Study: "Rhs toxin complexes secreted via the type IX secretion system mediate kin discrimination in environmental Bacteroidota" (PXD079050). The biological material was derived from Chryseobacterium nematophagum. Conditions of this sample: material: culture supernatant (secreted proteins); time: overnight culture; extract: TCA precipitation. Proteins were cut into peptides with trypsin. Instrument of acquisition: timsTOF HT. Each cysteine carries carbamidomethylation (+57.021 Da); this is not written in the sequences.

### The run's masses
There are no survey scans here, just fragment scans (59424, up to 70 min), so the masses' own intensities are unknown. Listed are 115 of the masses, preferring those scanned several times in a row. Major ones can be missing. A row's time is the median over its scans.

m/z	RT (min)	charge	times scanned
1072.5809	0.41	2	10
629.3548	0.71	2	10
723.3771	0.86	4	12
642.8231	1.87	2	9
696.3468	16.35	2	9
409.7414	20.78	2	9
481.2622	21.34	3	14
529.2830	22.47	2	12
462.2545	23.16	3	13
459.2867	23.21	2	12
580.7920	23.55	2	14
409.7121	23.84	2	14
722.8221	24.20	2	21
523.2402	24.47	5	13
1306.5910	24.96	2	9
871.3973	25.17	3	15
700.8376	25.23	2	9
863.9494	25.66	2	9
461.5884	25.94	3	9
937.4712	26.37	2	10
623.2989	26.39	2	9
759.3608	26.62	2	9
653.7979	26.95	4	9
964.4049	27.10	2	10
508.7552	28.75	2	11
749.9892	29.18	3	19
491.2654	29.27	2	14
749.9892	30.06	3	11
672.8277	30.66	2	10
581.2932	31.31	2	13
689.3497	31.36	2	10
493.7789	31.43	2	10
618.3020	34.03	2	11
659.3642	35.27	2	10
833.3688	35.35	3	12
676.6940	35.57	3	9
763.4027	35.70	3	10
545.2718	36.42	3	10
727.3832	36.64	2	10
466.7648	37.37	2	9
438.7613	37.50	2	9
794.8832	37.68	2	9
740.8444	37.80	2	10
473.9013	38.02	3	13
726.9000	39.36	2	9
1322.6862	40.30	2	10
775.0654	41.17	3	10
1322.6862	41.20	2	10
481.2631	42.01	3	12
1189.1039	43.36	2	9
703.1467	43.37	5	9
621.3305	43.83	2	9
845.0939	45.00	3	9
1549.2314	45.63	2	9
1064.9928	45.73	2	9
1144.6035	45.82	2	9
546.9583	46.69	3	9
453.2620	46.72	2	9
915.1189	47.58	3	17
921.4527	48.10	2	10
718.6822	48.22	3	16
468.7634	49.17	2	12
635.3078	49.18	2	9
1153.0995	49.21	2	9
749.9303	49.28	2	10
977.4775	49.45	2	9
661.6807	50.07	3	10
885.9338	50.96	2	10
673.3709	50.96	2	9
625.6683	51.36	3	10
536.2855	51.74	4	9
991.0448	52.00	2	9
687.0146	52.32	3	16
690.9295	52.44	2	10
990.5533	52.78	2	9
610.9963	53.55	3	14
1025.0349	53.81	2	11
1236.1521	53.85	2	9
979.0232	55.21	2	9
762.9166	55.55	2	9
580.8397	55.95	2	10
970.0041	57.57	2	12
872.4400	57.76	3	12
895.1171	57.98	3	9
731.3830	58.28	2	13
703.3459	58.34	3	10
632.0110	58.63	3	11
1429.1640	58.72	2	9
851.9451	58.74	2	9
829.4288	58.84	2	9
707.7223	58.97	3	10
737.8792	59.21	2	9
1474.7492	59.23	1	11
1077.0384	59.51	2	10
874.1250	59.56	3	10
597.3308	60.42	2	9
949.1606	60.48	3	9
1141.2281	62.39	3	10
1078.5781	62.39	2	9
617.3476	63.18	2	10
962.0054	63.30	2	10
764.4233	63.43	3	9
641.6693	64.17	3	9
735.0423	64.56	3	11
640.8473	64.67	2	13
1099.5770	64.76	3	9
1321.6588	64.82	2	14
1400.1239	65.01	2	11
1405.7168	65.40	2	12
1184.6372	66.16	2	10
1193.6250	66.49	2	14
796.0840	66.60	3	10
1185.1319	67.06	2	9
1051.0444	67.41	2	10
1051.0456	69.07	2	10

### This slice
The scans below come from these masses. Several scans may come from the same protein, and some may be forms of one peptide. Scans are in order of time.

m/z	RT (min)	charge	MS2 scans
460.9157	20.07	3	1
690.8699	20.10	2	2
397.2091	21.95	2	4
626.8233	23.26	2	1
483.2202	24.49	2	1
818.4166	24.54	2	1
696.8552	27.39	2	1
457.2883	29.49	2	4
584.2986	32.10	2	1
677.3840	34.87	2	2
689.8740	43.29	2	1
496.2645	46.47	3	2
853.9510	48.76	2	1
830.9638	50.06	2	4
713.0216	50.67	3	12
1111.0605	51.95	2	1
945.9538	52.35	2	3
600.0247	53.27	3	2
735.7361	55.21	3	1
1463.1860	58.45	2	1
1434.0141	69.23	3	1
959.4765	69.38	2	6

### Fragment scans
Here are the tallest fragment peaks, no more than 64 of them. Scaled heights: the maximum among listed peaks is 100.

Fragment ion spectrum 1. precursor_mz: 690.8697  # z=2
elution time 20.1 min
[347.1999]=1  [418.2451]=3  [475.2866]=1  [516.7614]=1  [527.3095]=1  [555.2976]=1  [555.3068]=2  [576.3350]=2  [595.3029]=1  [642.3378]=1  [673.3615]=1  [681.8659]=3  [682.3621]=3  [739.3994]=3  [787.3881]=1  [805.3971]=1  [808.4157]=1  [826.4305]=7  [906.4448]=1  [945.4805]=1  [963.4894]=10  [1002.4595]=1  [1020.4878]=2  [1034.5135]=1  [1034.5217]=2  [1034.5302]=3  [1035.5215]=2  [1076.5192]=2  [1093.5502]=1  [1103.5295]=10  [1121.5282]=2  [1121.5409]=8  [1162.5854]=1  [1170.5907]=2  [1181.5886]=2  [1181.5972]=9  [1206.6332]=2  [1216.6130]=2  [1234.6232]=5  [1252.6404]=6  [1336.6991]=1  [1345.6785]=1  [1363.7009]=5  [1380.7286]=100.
Best match: KAFAHSYTNTLK
Match probability: 99%
Protein: Enoyl-CoA hydratase (D1632_04580, A0A3M7LEN0)
Fragment annotation: {"418.2451": "b4", "475.2866": "y4", "527.3095": "a5", "555.3068": "b5", "576.3350": "y5", "642.3378": "b6", "681.8659": "parent-H2O^2+", "682.3621": "parent-NH3^2+", "739.3994": "y6", "787.3881": "b7-H2O", "805.3971": "b7", "808.4157": "y7-H2O", "826.4305": "y7", "906.4448": "b8", "945.4805": "y8-H2O", "963.4894": "y8", "1020.4878": "b9", "1034.5302": "y9", "1093.5502": "a10", "1103.5295": "b10-H2O", "1121.5409": "b10", "1181.5972": "y10", "1206.6332": "a11", "1216.6130": "b11-H2O", "1234.6232": "b11", "1252.6404": "y11", "1380.7286": "parent"}

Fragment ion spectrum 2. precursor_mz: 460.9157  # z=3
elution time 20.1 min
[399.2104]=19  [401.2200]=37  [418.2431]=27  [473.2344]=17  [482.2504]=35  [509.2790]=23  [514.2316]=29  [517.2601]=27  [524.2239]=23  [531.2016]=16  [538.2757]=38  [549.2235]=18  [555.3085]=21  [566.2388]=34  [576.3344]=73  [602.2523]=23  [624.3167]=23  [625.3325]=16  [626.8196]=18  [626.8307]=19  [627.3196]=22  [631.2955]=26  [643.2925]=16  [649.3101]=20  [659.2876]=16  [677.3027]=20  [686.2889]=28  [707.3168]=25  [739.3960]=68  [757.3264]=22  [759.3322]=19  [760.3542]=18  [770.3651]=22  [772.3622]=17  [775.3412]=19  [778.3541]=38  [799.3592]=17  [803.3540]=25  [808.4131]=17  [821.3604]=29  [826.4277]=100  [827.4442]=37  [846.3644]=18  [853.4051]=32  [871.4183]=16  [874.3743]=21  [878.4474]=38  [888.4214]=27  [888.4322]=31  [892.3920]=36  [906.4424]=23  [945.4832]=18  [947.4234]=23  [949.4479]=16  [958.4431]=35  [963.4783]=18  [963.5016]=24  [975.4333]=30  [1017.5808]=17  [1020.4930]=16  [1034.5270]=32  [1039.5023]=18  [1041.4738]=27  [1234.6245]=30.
The same neutral mass as scan 1, at another charge and at about the same time. Recurring here: that scan's b8, b9, b11, y5, y6, y7, y8 and y9.
Best match: KAFAHSYTNTLK
Match probability: 99%
Protein: Enoyl-CoA hydratase (D1632_04580, A0A3M7LEN0)
Fragment annotation: {"401.2200": "b4-NH3", "418.2431": "b4", "473.2344": "y8-H2O^2+", "482.2504": "y8^2+", "538.2757": "b5-NH3", "555.3085": "b5", "576.3344": "y5", "624.3167": "b6-H2O", "626.8196": "y11^2+", "627.3196": "y11^2+ isotope", "739.3960": "y6", "808.4131": "y7-H2O", "826.4277": "y7", "878.4474": "a8", "888.4322": "b8-H2O", "906.4424": "b8", "945.4832": "y8-H2O", "963.4783": "y8", "1020.4930": "b9", "1034.5270": "y9", "1234.6245": "b11"}

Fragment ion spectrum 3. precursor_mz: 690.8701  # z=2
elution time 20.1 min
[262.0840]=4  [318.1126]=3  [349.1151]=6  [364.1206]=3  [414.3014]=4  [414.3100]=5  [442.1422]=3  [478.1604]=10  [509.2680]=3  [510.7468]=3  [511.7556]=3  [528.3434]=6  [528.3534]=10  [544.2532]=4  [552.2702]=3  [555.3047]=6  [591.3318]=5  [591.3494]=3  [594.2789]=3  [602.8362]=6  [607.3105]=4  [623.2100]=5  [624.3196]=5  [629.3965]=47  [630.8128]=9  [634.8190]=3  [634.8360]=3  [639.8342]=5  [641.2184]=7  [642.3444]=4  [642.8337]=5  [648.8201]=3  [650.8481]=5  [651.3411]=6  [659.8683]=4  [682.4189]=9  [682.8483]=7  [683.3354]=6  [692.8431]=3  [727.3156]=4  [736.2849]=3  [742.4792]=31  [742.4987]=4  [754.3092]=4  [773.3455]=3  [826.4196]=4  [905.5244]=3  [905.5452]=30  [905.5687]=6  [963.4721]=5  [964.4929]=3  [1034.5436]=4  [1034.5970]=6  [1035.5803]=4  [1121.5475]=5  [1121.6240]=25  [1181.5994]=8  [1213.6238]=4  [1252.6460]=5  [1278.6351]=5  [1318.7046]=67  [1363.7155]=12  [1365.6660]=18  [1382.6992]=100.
Same neutral mass as scan 2, at another charge and at about the same time. The peaks in common include that scan's b5, y7, y8 and y9.
Best match: KAFAHSYTNTLK
Match probability: 90%
Protein: Enoyl-CoA hydratase (D1632_04580, A0A3M7LEN0)
Fragment annotation: {"510.7468": "b9^2+", "552.2702": "b10-H2O^2+", "555.3047": "b5", "624.3196": "b6-H2O", "642.3444": "b6", "826.4196": "y7", "963.4721": "y8", "1034.5436": "y9", "1121.5475": "b10", "1181.5994": "y10", "1252.6460": "y11"}

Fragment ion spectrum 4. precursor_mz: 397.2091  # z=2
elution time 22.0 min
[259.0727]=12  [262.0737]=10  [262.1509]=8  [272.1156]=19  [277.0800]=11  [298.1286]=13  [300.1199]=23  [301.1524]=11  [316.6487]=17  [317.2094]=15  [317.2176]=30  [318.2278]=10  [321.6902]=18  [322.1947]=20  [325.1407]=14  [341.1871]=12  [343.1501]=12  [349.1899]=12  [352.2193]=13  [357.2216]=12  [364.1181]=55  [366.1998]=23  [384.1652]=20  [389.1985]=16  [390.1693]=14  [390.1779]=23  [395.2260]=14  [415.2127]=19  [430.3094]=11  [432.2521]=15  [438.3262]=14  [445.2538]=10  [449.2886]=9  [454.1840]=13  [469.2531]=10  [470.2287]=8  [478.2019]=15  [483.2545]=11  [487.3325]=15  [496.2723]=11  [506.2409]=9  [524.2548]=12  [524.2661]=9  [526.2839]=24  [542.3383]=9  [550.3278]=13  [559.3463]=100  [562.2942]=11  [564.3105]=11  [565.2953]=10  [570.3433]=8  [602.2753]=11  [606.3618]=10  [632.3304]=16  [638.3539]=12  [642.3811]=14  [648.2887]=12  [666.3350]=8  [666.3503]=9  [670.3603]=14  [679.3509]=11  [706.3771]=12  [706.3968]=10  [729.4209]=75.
Best match: SM[Oxidation]EILGK
Match probability: 95%
Protein: Enoyl-CoA hydratase (D1632_04580, A0A3M7LEN0)
Fragment annotation: {"300.1199": "b3-CH4SO", "317.2176": "y3", "364.1181": "b3", "430.3094": "y4", "559.3463": "y5", "642.3811": "y6-CH4SO", "706.3771": "y6"}

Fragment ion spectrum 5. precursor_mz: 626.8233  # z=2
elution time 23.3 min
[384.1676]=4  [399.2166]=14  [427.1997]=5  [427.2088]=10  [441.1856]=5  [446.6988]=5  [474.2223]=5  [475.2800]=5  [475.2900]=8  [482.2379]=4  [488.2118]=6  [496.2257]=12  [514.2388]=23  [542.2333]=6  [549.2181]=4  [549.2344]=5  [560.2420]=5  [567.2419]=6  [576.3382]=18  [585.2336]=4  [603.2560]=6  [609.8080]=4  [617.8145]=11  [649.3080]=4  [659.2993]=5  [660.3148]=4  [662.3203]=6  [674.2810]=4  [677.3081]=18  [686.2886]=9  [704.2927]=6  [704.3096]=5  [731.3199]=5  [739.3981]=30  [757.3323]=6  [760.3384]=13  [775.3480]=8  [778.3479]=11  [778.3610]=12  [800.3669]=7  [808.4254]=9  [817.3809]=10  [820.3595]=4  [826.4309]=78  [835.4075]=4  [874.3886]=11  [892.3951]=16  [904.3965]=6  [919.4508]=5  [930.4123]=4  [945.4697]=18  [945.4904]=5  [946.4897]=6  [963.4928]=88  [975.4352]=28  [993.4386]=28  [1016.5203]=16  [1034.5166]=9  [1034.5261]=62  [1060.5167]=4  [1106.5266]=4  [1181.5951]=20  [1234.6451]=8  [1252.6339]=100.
Relative to scan 1, the neutral mass is about 128.09 Da lighter. Shared peaks include that scan's y4, y5, y6, y7, y8, y9 and y10. Shifted by that mass: scan 1's b5 to 427.2088 (b4 here), b6 to 514.2388 (b5 here), b7 to 677.3081 (b6 here), b8 to 778.3479 (b7 here), b9 to 892.3951 (b8 here).
Best match: AFAHSYTNTLK
Match probability: 99%
Protein: Enoyl-CoA hydratase (D1632_04580, A0A3M7LEN0)
Fragment annotation: {"399.2166": "a4", "427.2088": "b4", "446.6988": "b8^2+", "475.2900": "y4", "488.2118": "b9-H2O^2+", "496.2257": "b5-H2O", "514.2388": "b5", "576.3382": "y5", "617.8145": "parent-H2O^2+", "649.3080": "a6", "659.2993": "b6-H2O", "677.3081": "b6", "739.3981": "y6", "760.3384": "b7-H2O", "778.3479": "b7", "808.4254": "y7-H2O", "826.4309": "y7", "874.3886": "b8-H2O", "892.3951": "b8", "945.4697": "y8-H2O", "963.4928": "y8", "975.4352": "b9-H2O", "993.4386": "b9", "1016.5203": "y9-H2O", "1034.5261": "y9", "1106.5266": "b10", "1181.5951": "y10", "1252.6339": "parent"}

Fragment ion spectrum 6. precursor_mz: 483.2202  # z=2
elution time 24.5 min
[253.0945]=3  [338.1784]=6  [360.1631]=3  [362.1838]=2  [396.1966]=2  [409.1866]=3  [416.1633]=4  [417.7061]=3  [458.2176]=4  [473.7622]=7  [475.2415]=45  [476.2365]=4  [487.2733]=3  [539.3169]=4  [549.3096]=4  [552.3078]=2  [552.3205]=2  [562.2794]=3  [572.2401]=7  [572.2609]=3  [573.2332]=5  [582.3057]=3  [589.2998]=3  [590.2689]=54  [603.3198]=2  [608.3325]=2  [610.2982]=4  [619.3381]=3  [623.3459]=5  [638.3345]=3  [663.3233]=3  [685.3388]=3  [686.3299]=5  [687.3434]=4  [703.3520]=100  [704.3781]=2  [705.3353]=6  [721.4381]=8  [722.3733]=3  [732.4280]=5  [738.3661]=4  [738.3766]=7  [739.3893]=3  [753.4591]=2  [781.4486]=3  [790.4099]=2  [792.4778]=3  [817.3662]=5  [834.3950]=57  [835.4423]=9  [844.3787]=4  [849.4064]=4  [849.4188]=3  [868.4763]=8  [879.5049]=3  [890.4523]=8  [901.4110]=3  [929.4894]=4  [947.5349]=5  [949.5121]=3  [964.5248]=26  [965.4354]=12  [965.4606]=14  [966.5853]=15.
Best match: MMLDHYR
Match probability: 99%
Protein: Aldehyde dehydrogenase (D1632_07415, A0A3M7L9J8)
Fragment annotation: {"253.0945": "internal-DH", "338.1784": "y2", "409.1866": "y6-NH3^2+", "458.2176": "y3-NH3", "475.2415": "y3", "572.2609": "y4-H2O", "590.2689": "y4", "685.3388": "y5-H2O", "686.3299": "y5-NH3", "703.3520": "y5", "817.3662": "y6-NH3", "834.3950": "y6", "965.4354": "parent"}

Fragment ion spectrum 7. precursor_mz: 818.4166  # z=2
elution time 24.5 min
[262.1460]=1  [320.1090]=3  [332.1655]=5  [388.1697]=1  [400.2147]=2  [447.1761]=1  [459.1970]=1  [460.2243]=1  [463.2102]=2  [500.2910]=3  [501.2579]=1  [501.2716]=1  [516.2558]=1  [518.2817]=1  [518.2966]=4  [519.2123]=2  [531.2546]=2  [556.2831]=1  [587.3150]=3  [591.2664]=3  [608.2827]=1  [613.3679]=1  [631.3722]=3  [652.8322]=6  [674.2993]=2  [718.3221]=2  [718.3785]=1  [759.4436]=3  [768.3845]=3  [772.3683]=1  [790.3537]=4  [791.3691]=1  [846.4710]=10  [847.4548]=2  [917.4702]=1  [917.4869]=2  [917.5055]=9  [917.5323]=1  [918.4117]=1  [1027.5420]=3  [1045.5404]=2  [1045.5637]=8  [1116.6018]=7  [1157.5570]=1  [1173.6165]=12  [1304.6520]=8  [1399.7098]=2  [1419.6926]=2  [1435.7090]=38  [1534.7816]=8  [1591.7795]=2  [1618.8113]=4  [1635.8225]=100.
Best match: TVMMGAQASQIQKDK
Match probability: 99%
Protein: Aldehyde dehydrogenase (D1632_07415, A0A3M7L9J8)
Fragment annotation: {"320.1090": "internal-MMG", "332.1655": "b3", "463.2102": "b4", "500.2910": "y4-H2O", "501.2716": "y4-NH3", "518.2966": "y4", "587.3150": "y11^2+", "591.2664": "b6", "613.3679": "y5-H2O", "631.3722": "y5", "652.8322": "y12^2+", "759.4436": "y6", "790.3537": "b8", "846.4710": "y7", "917.5055": "y8", "1027.5420": "y9-H2O", "1045.5637": "y9", "1116.6018": "y10", "1173.6165": "y11", "1304.6520": "y12", "1435.7090": "y13", "1534.7816": "y14", "1635.8225": "parent"}

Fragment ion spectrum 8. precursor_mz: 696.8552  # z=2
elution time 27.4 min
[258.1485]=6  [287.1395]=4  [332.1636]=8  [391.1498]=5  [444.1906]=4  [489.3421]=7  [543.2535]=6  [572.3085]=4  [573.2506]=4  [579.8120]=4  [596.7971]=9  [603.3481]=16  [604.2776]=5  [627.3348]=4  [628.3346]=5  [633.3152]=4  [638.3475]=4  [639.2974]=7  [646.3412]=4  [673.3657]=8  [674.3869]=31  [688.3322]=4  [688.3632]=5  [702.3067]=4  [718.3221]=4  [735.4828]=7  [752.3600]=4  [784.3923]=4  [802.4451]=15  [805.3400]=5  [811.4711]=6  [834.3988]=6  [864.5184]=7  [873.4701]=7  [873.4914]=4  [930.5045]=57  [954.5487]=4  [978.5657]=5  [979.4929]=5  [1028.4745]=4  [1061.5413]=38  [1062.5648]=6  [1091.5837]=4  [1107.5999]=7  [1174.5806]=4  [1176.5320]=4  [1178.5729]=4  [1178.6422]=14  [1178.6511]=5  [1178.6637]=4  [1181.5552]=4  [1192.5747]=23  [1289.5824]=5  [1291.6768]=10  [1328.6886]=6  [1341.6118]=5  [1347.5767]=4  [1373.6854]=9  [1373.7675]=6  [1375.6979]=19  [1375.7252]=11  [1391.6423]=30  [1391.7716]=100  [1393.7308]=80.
Relative to scan 7, this peptide measures about 243.12 Da lighter. Shared peaks include scan 7's b3. Shifted by that mass: scan 7's y7 to 603.3481 (y5 here), y8 to 674.3869 (y6 here), y9 to 802.4451 (y7 here), y10 to 873.4701 (y8 here), y11 to 930.5045 (y9 here).
Best match: TVMMGAQASQIQK
Match probability: 99%
Protein: Aldehyde dehydrogenase (D1632_07415, A0A3M7L9J8)
Fragment annotation: {"258.1485": "y2-NH3", "332.1636": "b3", "391.1498": "internal-MMGA", "573.2506": "b6-H2O", "596.7971": "y11^2+", "603.3481": "y5", "646.3412": "y12^2+", "674.3869": "y6", "688.3322": "parent-NH3^2+", "702.3067": "b7-NH3", "802.4451": "y7", "873.4701": "y8", "930.5045": "y9", "1061.5413": "y10", "1174.5806": "y11-H2O", "1192.5747": "y11"}
Apparently also in the isolation window: TNAENEFVTIKK, charge 2, m/z 697.37; its peaks: y4 489.3421, y6 735.4828, y7 864.5184, y8 978.5657, y10 1178.6422

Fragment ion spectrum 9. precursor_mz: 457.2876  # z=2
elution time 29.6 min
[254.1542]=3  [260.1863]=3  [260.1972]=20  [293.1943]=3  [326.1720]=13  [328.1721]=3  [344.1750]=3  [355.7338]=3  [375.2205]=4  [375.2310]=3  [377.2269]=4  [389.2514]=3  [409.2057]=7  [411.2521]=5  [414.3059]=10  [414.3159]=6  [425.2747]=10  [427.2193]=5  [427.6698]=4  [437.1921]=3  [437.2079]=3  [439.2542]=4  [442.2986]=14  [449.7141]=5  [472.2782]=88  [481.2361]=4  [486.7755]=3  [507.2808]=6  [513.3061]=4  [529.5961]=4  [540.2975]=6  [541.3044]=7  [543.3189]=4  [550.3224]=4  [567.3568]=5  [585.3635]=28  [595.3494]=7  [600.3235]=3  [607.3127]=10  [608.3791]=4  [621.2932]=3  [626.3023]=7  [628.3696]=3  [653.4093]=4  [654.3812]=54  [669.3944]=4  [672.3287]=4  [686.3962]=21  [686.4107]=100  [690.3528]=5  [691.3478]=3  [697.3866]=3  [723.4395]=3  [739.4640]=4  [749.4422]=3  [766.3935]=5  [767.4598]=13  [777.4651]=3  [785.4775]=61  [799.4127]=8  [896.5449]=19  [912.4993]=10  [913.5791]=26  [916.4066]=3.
Best match: unidentified

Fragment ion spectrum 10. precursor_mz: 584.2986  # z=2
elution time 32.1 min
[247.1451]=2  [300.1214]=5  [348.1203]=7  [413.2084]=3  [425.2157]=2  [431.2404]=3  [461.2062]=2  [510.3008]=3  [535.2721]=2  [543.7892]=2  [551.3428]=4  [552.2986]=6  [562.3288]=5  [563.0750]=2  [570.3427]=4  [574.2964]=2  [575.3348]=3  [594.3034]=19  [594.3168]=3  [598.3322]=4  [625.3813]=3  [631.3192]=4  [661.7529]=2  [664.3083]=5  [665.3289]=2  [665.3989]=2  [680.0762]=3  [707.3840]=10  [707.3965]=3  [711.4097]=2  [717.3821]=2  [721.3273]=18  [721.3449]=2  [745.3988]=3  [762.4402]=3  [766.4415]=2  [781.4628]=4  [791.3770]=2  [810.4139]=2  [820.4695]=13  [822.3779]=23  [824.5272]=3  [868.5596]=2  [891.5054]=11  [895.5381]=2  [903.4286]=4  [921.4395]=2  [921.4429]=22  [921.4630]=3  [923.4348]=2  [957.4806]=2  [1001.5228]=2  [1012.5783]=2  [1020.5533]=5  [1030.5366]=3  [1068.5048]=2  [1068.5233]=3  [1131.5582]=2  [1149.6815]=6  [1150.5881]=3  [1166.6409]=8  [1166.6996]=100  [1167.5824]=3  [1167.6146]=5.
Best match: M[Oxidation]EALIYHFK
Match probability: 99%
Protein: NADH-quinone oxidoreductase subunit D (nuoD, A0A3M7LFQ2)
Fragment annotation: {"348.1203": "b3", "431.2404": "y3", "461.2062": "b4", "552.2986": "parent-CH4SO^2+", "574.2964": "b5", "594.3034": "y4", "707.3840": "y5", "810.4139": "b7-CH4SO", "820.4695": "y6", "891.5054": "y7", "957.4806": "b8-CH4SO", "1020.5533": "y8", "1167.5824": "parent"}

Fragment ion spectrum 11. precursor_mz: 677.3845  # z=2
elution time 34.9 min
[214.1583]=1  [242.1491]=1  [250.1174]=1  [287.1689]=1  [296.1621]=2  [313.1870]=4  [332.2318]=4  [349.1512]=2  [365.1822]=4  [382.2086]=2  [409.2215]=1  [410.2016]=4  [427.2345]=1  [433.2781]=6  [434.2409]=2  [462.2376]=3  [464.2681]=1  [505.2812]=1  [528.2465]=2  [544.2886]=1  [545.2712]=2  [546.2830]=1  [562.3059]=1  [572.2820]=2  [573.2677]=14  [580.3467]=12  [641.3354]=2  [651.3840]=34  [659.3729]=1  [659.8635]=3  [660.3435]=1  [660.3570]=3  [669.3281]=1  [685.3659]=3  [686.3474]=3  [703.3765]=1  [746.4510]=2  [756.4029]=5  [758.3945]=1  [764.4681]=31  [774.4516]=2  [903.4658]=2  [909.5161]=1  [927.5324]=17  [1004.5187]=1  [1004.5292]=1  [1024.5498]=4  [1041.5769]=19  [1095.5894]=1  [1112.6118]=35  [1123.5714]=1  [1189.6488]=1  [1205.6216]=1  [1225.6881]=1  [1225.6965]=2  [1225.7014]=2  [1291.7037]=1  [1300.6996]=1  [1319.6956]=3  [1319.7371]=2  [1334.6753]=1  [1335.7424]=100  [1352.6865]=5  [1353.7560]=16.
Best match: QLANYLAFTGKK
Match probability: 99%
Protein: Enoyl-CoA hydratase (D1632_04580, A0A3M7LEN0)
Fragment annotation: {"214.1583": "a2", "242.1491": "b2", "296.1621": "b3-NH3", "313.1870": "b3", "332.2318": "y3", "349.1512": "internal-ANY", "409.2215": "b4-H2O", "410.2016": "b4-NH3", "427.2345": "b4", "433.2781": "y4", "434.2409": "internal-FTGK", "462.2376": "internal-LANY", "464.2681": "y8^2+", "572.2820": "b5-H2O", "573.2677": "b5-NH3", "580.3467": "y5", "651.3840": "y6", "685.3659": "b6-H2O", "686.3474": "b6-NH3", "703.3765": "b6", "746.4510": "y7-H2O", "756.4029": "b7-H2O", "764.4681": "y7", "903.4658": "b8-H2O", "909.5161": "y8-H2O", "927.5324": "y8", "1004.5187": "b9-H2O", "1024.5498": "y9-NH3", "1041.5769": "y9", "1095.5894": "y10-NH3", "1112.6118": "y10", "1189.6488": "b11-H2O", "1225.6965": "y11", "1353.7560": "parent"}

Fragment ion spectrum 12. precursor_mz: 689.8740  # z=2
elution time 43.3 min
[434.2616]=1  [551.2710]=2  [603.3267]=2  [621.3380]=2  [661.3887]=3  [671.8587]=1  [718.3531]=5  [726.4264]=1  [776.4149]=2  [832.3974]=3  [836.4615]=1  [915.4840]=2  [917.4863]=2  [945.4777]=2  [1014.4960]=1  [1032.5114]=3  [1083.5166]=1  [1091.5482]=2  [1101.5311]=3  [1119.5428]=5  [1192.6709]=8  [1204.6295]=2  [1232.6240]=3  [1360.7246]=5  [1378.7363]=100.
Best match: unassigned

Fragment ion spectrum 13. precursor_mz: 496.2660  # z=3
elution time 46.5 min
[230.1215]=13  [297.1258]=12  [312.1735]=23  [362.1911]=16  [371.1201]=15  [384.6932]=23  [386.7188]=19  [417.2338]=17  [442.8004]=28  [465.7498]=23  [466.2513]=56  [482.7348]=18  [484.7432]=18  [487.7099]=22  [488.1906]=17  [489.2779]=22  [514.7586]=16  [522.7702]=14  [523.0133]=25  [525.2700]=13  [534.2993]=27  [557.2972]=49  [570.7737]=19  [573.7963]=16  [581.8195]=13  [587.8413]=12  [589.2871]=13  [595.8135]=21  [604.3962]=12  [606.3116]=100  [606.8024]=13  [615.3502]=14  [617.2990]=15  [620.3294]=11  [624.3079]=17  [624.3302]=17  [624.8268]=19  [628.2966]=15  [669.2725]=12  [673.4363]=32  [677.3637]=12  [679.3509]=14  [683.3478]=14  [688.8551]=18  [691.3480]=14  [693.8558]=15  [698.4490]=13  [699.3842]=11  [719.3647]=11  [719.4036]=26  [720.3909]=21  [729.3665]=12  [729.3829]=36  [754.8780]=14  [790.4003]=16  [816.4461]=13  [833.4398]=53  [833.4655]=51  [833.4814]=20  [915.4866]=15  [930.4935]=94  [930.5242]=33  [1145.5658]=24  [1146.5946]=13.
Best match: LDITNPNIFFHR
Match probability: 99%
Protein: N-acetyl-alpha-D-glucosaminyl L-malate synthase BshA (bshA, A0A3M7LCE7)
Fragment annotation: {"312.1735": "y2", "465.7498": "y7^2+", "522.7702": "y8^2+", "557.2972": "b5", "589.2871": "y4-NH3", "606.3116": "y4", "719.4036": "y5", "833.4398": "y6", "930.4935": "y7", "1145.5658": "y9"}

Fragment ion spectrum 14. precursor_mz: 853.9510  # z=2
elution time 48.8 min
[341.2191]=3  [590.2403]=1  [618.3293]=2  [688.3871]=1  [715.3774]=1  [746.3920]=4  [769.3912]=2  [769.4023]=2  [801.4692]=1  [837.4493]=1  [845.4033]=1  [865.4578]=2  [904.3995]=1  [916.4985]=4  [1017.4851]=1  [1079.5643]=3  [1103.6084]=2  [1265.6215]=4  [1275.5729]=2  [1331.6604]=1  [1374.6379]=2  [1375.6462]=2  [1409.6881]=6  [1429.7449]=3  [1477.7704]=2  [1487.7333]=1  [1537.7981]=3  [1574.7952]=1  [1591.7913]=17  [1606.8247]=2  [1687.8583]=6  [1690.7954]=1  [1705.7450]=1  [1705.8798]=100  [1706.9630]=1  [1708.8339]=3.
Best match: IANDTIYGLGAGVWTR
Match probability: 90%
Protein: Aldehyde dehydrogenase (D1632_07415, A0A3M7L9J8)
Fragment annotation: {"618.3293": "y5", "746.3920": "y7", "916.4985": "y9", "1079.5643": "y10"}

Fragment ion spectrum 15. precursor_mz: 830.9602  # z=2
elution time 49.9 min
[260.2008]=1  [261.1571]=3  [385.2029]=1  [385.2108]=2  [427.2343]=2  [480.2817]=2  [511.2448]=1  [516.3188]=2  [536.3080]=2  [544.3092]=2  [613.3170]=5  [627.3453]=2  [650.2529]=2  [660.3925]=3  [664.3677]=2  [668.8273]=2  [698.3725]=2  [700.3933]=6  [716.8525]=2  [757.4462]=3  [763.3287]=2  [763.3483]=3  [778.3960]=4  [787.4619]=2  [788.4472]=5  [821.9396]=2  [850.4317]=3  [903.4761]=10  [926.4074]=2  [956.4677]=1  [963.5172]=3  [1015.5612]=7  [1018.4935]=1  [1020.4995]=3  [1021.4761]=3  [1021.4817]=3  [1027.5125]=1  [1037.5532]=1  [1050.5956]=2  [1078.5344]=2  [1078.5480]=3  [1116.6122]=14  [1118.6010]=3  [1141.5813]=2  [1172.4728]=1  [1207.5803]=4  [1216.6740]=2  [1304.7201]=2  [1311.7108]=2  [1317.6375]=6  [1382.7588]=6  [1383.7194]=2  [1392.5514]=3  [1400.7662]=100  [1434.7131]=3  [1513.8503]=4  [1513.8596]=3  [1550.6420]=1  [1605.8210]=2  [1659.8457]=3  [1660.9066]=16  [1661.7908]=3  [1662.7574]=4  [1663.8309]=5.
Best match: LLVQEDIADQFIEK
Match probability: 90%
Protein: Aldehyde dehydrogenase (D1632_07415, A0A3M7L9J8)
Fragment annotation: {"536.3080": "y4", "664.3677": "y5", "698.3725": "b6", "821.9396": "parent-H2O^2+", "850.4317": "y7", "963.5172": "y8", "1078.5480": "y9", "1207.5803": "y10", "1317.6375": "y11-H2O", "1434.7131": "y12"}
Apparently also in the isolation window: LGVGYDMYLDDMNR, charge 2, m/z 831.37; its peaks: y5 650.2529, y7 926.4074, y9 1172.4728, y11 1392.5514

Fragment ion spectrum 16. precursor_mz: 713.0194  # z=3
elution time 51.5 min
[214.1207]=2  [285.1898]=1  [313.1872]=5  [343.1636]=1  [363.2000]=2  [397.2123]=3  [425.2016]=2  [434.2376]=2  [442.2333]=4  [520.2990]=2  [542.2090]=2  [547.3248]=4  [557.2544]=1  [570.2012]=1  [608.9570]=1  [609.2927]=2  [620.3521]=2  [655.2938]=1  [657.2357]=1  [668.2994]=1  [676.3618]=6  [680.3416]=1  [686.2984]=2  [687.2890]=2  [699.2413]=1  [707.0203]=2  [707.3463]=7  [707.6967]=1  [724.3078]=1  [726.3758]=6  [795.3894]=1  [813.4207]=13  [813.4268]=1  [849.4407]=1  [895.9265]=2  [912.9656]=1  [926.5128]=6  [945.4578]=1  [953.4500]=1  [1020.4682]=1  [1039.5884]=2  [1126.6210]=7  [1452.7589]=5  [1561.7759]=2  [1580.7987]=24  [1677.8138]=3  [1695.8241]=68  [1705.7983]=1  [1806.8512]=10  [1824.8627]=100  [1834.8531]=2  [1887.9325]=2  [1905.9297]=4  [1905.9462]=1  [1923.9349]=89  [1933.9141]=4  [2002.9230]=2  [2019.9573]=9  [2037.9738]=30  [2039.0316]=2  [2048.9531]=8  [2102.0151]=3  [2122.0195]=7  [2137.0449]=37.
Best match: none found

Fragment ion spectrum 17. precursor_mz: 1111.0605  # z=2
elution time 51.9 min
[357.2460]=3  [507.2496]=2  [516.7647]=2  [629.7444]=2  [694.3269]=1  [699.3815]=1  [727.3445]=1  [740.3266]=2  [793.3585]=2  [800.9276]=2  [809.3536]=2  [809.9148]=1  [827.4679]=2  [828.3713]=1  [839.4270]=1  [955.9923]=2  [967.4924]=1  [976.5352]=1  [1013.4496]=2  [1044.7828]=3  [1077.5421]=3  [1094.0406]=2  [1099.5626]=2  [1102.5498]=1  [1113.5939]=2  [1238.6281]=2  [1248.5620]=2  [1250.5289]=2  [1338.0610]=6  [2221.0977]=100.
Best match: ASQTQSHSSVSFFEMPLPIK
Match probability: 90%
Protein: Aminopeptidase N (D1632_13225, A0A3M7L965)
Fragment annotation: {"357.2460": "y3", "740.3266": "b7", "809.3536": "b8-H2O", "809.9148": "y14^2+", "827.4679": "y7", "1013.4496": "b10", "1102.5498": "parent-NH3^2+"}

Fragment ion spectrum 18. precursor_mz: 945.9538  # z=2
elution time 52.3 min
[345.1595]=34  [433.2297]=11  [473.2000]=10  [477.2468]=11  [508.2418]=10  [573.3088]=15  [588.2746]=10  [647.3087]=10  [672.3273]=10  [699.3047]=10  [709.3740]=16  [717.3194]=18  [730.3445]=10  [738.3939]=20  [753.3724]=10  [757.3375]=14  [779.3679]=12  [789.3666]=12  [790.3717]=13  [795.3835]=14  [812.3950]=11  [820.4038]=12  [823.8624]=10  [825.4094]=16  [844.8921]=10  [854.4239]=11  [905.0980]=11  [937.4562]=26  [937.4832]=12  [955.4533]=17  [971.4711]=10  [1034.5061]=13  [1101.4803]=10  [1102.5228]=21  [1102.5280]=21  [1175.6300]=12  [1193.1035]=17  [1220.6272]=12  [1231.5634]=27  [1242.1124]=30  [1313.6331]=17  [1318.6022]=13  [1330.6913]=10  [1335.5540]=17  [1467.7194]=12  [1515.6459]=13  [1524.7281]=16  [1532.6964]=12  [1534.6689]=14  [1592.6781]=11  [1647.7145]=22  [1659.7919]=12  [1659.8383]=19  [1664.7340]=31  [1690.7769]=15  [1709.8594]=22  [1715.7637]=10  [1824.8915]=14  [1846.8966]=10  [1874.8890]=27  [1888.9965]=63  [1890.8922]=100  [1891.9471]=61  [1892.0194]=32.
Best match: LLMTNSEFMNYLASEK
Match probability: 90%
Protein: Aminopeptidase N (D1632_13225, A0A3M7L965)
Fragment annotation: {"573.3088": "b5", "789.3666": "b7", "823.8624": "y14-H2O^2+", "937.4562": "parent-NH3^2+", "955.4533": "y8", "1102.5228": "y9", "1231.5634": "y10", "1318.6022": "y11", "1647.7145": "y14-NH3", "1664.7340": "y14", "1890.8922": "parent"}

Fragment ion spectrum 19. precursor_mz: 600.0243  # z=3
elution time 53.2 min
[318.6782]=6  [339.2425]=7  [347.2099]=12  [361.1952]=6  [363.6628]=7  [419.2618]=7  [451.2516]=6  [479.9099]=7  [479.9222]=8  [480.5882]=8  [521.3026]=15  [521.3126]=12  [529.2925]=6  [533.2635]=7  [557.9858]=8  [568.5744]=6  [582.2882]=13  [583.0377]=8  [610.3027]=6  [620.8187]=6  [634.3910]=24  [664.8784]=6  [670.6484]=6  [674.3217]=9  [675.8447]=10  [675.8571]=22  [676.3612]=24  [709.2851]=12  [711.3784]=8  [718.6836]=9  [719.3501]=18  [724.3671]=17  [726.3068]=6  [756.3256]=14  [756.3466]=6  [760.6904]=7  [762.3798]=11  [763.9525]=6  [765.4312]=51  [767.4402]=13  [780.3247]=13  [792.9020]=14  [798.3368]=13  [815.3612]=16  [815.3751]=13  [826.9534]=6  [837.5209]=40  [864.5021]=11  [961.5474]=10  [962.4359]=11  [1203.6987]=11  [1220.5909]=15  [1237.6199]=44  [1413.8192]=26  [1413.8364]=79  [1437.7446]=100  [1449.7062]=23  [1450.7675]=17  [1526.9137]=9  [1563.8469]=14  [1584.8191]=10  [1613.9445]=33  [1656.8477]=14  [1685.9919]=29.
Best match: LASLPLKNPVMIGFGIK
Match probability: 99%
Protein: Tryptophan synthase alpha chain (trpA, A0A3M7TKK9)
Fragment annotation: {"419.2618": "b8^2+", "521.3126": "y5", "634.3910": "y6", "763.9525": "y14^2+", "765.4312": "y7", "837.5209": "b8", "864.5021": "y8", "961.5474": "y9", "1203.6987": "y11", "1413.8364": "y13", "1526.9137": "y14", "1613.9445": "y15"}

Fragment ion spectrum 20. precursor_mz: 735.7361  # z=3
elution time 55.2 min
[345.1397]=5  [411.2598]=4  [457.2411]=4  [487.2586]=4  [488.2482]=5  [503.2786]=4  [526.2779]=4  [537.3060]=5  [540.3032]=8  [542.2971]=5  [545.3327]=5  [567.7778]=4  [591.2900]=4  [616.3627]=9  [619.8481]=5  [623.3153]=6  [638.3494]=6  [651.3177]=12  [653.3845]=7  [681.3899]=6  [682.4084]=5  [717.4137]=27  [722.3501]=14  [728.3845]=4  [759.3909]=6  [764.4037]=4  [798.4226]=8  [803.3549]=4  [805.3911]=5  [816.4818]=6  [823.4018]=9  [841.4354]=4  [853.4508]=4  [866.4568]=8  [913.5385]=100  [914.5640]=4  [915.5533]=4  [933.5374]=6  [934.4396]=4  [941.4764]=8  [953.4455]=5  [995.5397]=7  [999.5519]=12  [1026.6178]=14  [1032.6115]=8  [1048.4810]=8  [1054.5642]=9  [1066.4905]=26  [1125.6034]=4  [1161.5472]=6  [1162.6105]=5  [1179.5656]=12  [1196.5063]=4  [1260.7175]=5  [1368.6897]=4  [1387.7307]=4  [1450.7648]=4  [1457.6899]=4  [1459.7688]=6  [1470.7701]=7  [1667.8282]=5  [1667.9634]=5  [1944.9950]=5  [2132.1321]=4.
Best match: LVM[Oxidation]QYATENIIPVTLELGGK
Match probability: 99%
Protein: Aldehyde dehydrogenase (D1632_07415, A0A3M7L9J8)
Fragment annotation: {"345.1397": "internal-TEN", "411.2598": "internal-IPVT", "488.2482": "b4", "503.2786": "y5", "540.3032": "internal-PVTLE", "616.3627": "y6", "651.3177": "b5", "653.3845": "internal-PVTLEL", "717.4137": "y7", "722.3501": "b6", "805.3911": "b7-H2O", "816.4818": "y8", "823.4018": "b7", "913.5385": "y9", "934.4396": "b8-H2O", "1026.6178": "y10", "1048.4810": "b9-H2O", "1066.4905": "b9", "1161.5472": "b10-H2O", "1179.5656": "b10", "1470.7701": "b13-H2O"}

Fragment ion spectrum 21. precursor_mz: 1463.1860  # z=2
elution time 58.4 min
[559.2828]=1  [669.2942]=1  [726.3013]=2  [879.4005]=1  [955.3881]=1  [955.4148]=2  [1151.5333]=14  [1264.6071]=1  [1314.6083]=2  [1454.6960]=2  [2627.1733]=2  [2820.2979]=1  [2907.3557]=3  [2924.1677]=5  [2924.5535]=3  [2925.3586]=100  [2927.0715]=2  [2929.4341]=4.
Best match: VAQPYSSYQDFDFIIPVGTAGDTYDR
Match probability: 90%
Protein: NADH-quinone oxidoreductase subunit D (nuoD, A0A3M7LFQ2)
Fragment annotation: {"559.2828": "b5", "726.3013": "y6", "955.4148": "y9", "1151.5333": "y11", "1264.6071": "y12", "2627.1733": "y23", "2925.3586": "parent"}

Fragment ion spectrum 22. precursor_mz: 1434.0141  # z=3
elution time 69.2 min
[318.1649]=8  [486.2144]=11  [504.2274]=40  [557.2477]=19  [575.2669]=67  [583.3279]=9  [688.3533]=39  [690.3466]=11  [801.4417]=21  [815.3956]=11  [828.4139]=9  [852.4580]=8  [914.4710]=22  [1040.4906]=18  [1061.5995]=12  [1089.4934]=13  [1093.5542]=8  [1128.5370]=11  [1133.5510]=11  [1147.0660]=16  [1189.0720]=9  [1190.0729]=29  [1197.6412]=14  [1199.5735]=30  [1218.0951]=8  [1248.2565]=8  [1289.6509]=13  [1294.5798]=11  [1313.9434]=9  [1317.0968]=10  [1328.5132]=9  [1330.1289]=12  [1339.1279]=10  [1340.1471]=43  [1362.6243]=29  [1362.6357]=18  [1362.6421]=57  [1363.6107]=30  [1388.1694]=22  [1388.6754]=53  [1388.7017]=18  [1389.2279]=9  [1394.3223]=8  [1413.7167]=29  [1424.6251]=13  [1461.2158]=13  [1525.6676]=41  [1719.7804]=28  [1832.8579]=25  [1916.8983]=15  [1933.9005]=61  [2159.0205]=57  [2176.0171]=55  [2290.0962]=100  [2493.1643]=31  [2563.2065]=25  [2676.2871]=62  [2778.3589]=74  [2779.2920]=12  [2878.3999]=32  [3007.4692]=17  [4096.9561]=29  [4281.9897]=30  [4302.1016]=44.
Best match: RPCFIYYQAYPEMITGSVISDAIVTMCSMNIIAGELDA
Match probability: 99%
Protein: NADH-quinone oxidoreductase subunit D (nuoD, A0A3M7LFQ2)
Fragment annotation: {"318.1649": "y3", "486.2144": "y5-H2O", "504.2274": "y5", "557.2477": "y6-H2O", "575.2669": "y6", "688.3533": "y7", "801.4417": "y8", "1128.5370": "b8", "1133.5510": "y11", "1189.0720": "b20^2+", "1199.5735": "b9", "1330.1289": "b23-NH3^2+", "1362.6243": "b10", "1388.1694": "b24^2+", "1388.6754": "b24^2+ isotope", "1424.6251": "y13", "1525.6676": "y14", "1719.7804": "b13", "1832.8579": "b14", "1916.8983": "b15-NH3", "1933.9005": "b15", "2159.0205": "b18-H2O", "2290.0962": "b19", "2563.2065": "b22", "2676.2871": "b23", "3007.4692": "b26"}

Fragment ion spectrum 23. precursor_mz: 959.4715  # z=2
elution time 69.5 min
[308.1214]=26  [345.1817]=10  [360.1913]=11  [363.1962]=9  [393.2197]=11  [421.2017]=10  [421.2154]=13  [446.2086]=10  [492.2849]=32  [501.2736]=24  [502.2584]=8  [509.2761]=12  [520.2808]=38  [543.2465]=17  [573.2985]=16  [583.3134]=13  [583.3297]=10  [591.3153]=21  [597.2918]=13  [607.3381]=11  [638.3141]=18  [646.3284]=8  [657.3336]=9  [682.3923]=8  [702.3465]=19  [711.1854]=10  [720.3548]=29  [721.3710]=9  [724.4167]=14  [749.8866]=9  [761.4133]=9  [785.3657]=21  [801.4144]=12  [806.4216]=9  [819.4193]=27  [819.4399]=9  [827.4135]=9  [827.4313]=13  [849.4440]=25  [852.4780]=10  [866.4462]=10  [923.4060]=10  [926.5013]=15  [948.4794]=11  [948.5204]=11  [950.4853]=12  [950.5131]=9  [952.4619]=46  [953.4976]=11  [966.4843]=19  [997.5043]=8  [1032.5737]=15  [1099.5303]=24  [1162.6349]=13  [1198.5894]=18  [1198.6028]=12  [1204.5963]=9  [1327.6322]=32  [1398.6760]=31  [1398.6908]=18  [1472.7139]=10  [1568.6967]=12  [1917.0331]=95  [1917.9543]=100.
Best match: SYGLVAEVFSEEEFALK
Match probability: 90%
Protein: Enoyl-CoA hydratase (D1632_04580, A0A3M7LEN0)
Fragment annotation: {"308.1214": "b3", "421.2017": "b4", "502.2584": "b5-H2O", "520.2808": "b5", "573.2985": "b6-H2O", "591.3153": "b6", "607.3381": "y5", "702.3465": "b7-H2O", "720.3548": "b7", "801.4144": "b8-H2O", "819.4193": "b8", "948.4794": "b9-H2O", "950.4853": "parent-H2O^2+", "952.4619": "y8", "966.4843": "b9", "1099.5303": "y9", "1198.6028": "y10", "1327.6322": "y11", "1398.6760": "y12", "1917.9543": "parent"}

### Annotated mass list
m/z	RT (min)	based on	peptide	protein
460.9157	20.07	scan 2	KAFAHSYTNTLK	Enoyl-CoA hydratase (A0A3M7LEN0)
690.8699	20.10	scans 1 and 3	KAFAHSYTNTLK	Enoyl-CoA hydratase (A0A3M7LEN0)
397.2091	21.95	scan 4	SM[Oxidation]EILGK	Enoyl-CoA hydratase (A0A3M7LEN0)
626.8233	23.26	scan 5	AFAHSYTNTLK	Enoyl-CoA hydratase (A0A3M7LEN0)
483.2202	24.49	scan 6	MMLDHYR	Aldehyde dehydrogenase (A0A3M7L9J8)
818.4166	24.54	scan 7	TVMMGAQASQIQKDK	Aldehyde dehydrogenase (A0A3M7L9J8)
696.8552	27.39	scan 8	TVMMGAQASQIQK	Aldehyde dehydrogenase (A0A3M7L9J8)
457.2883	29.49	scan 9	unlabelled	-
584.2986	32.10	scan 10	M[Oxidation]EALIYHFK	nuoD
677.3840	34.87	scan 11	QLANYLAFTGKK	Enoyl-CoA hydratase (A0A3M7LEN0)
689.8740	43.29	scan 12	unlabelled	-
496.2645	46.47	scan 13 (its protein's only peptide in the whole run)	LDITNPNIFFHR	bshA (rests on one peptide)
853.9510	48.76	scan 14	IANDTIYGLGAGVWTR	Aldehyde dehydrogenase (A0A3M7L9J8)
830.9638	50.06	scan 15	LLVQEDIADQFIEK	Aldehyde dehydrogenase (A0A3M7L9J8)
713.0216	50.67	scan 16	unlabelled	-
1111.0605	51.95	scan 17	ASQTQSHSSVSFFEMPLPIK	Aminopeptidase N (A0A3M7L965)
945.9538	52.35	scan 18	LLMTNSEFMNYLASEK	Aminopeptidase N (A0A3M7L965)
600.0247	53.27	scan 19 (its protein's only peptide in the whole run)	LASLPLKNPVMIGFGIK	trpA (rests on one peptide)
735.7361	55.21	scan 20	LVM[Oxidation]QYATENIIPVTLELGGK	Aldehyde dehydrogenase (A0A3M7L9J8)
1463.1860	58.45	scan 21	VAQPYSSYQDFDFIIPVGTAGDTYDR	nuoD
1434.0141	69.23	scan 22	RPCFIYYQAYPEMITGSVISDAIVTMCSMNIIAGELDA	nuoD
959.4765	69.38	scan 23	SYGLVAEVFSEEEFALK	Enoyl-CoA hydratase (A0A3M7LEN0)

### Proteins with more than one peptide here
- Scans 1, 2, 3, 4, 5, 11 and 23: 5 peptides of Enoyl-CoA hydratase (D1632_04580, A0A3M7LEN0). These scans cover residues 162-173, 181-204 and 218-229 of its 266 residues.
- Scans 6, 7, 8, 14, 15 and 20: 6 peptides of Aldehyde dehydrogenase (D1632_07415, A0A3M7L9J8). These scans cover residues 250-269, 310-323, 340-354, 425-440 and 486-492 of its 509 residues.
- Scans 10, 21 and 22: 3 peptides of NADH-quinone oxidoreductase subunit D (nuoD, A0A3M7LFQ2). These scans cover residues 248-273, 319-327 and 370-407 of its 407 residues.
- Scans 17 and 18: 2 peptides of Aminopeptidase N (D1632_13225, A0A3M7L965). These scans cover residues 360-375 and 491-510 of its 641 residues.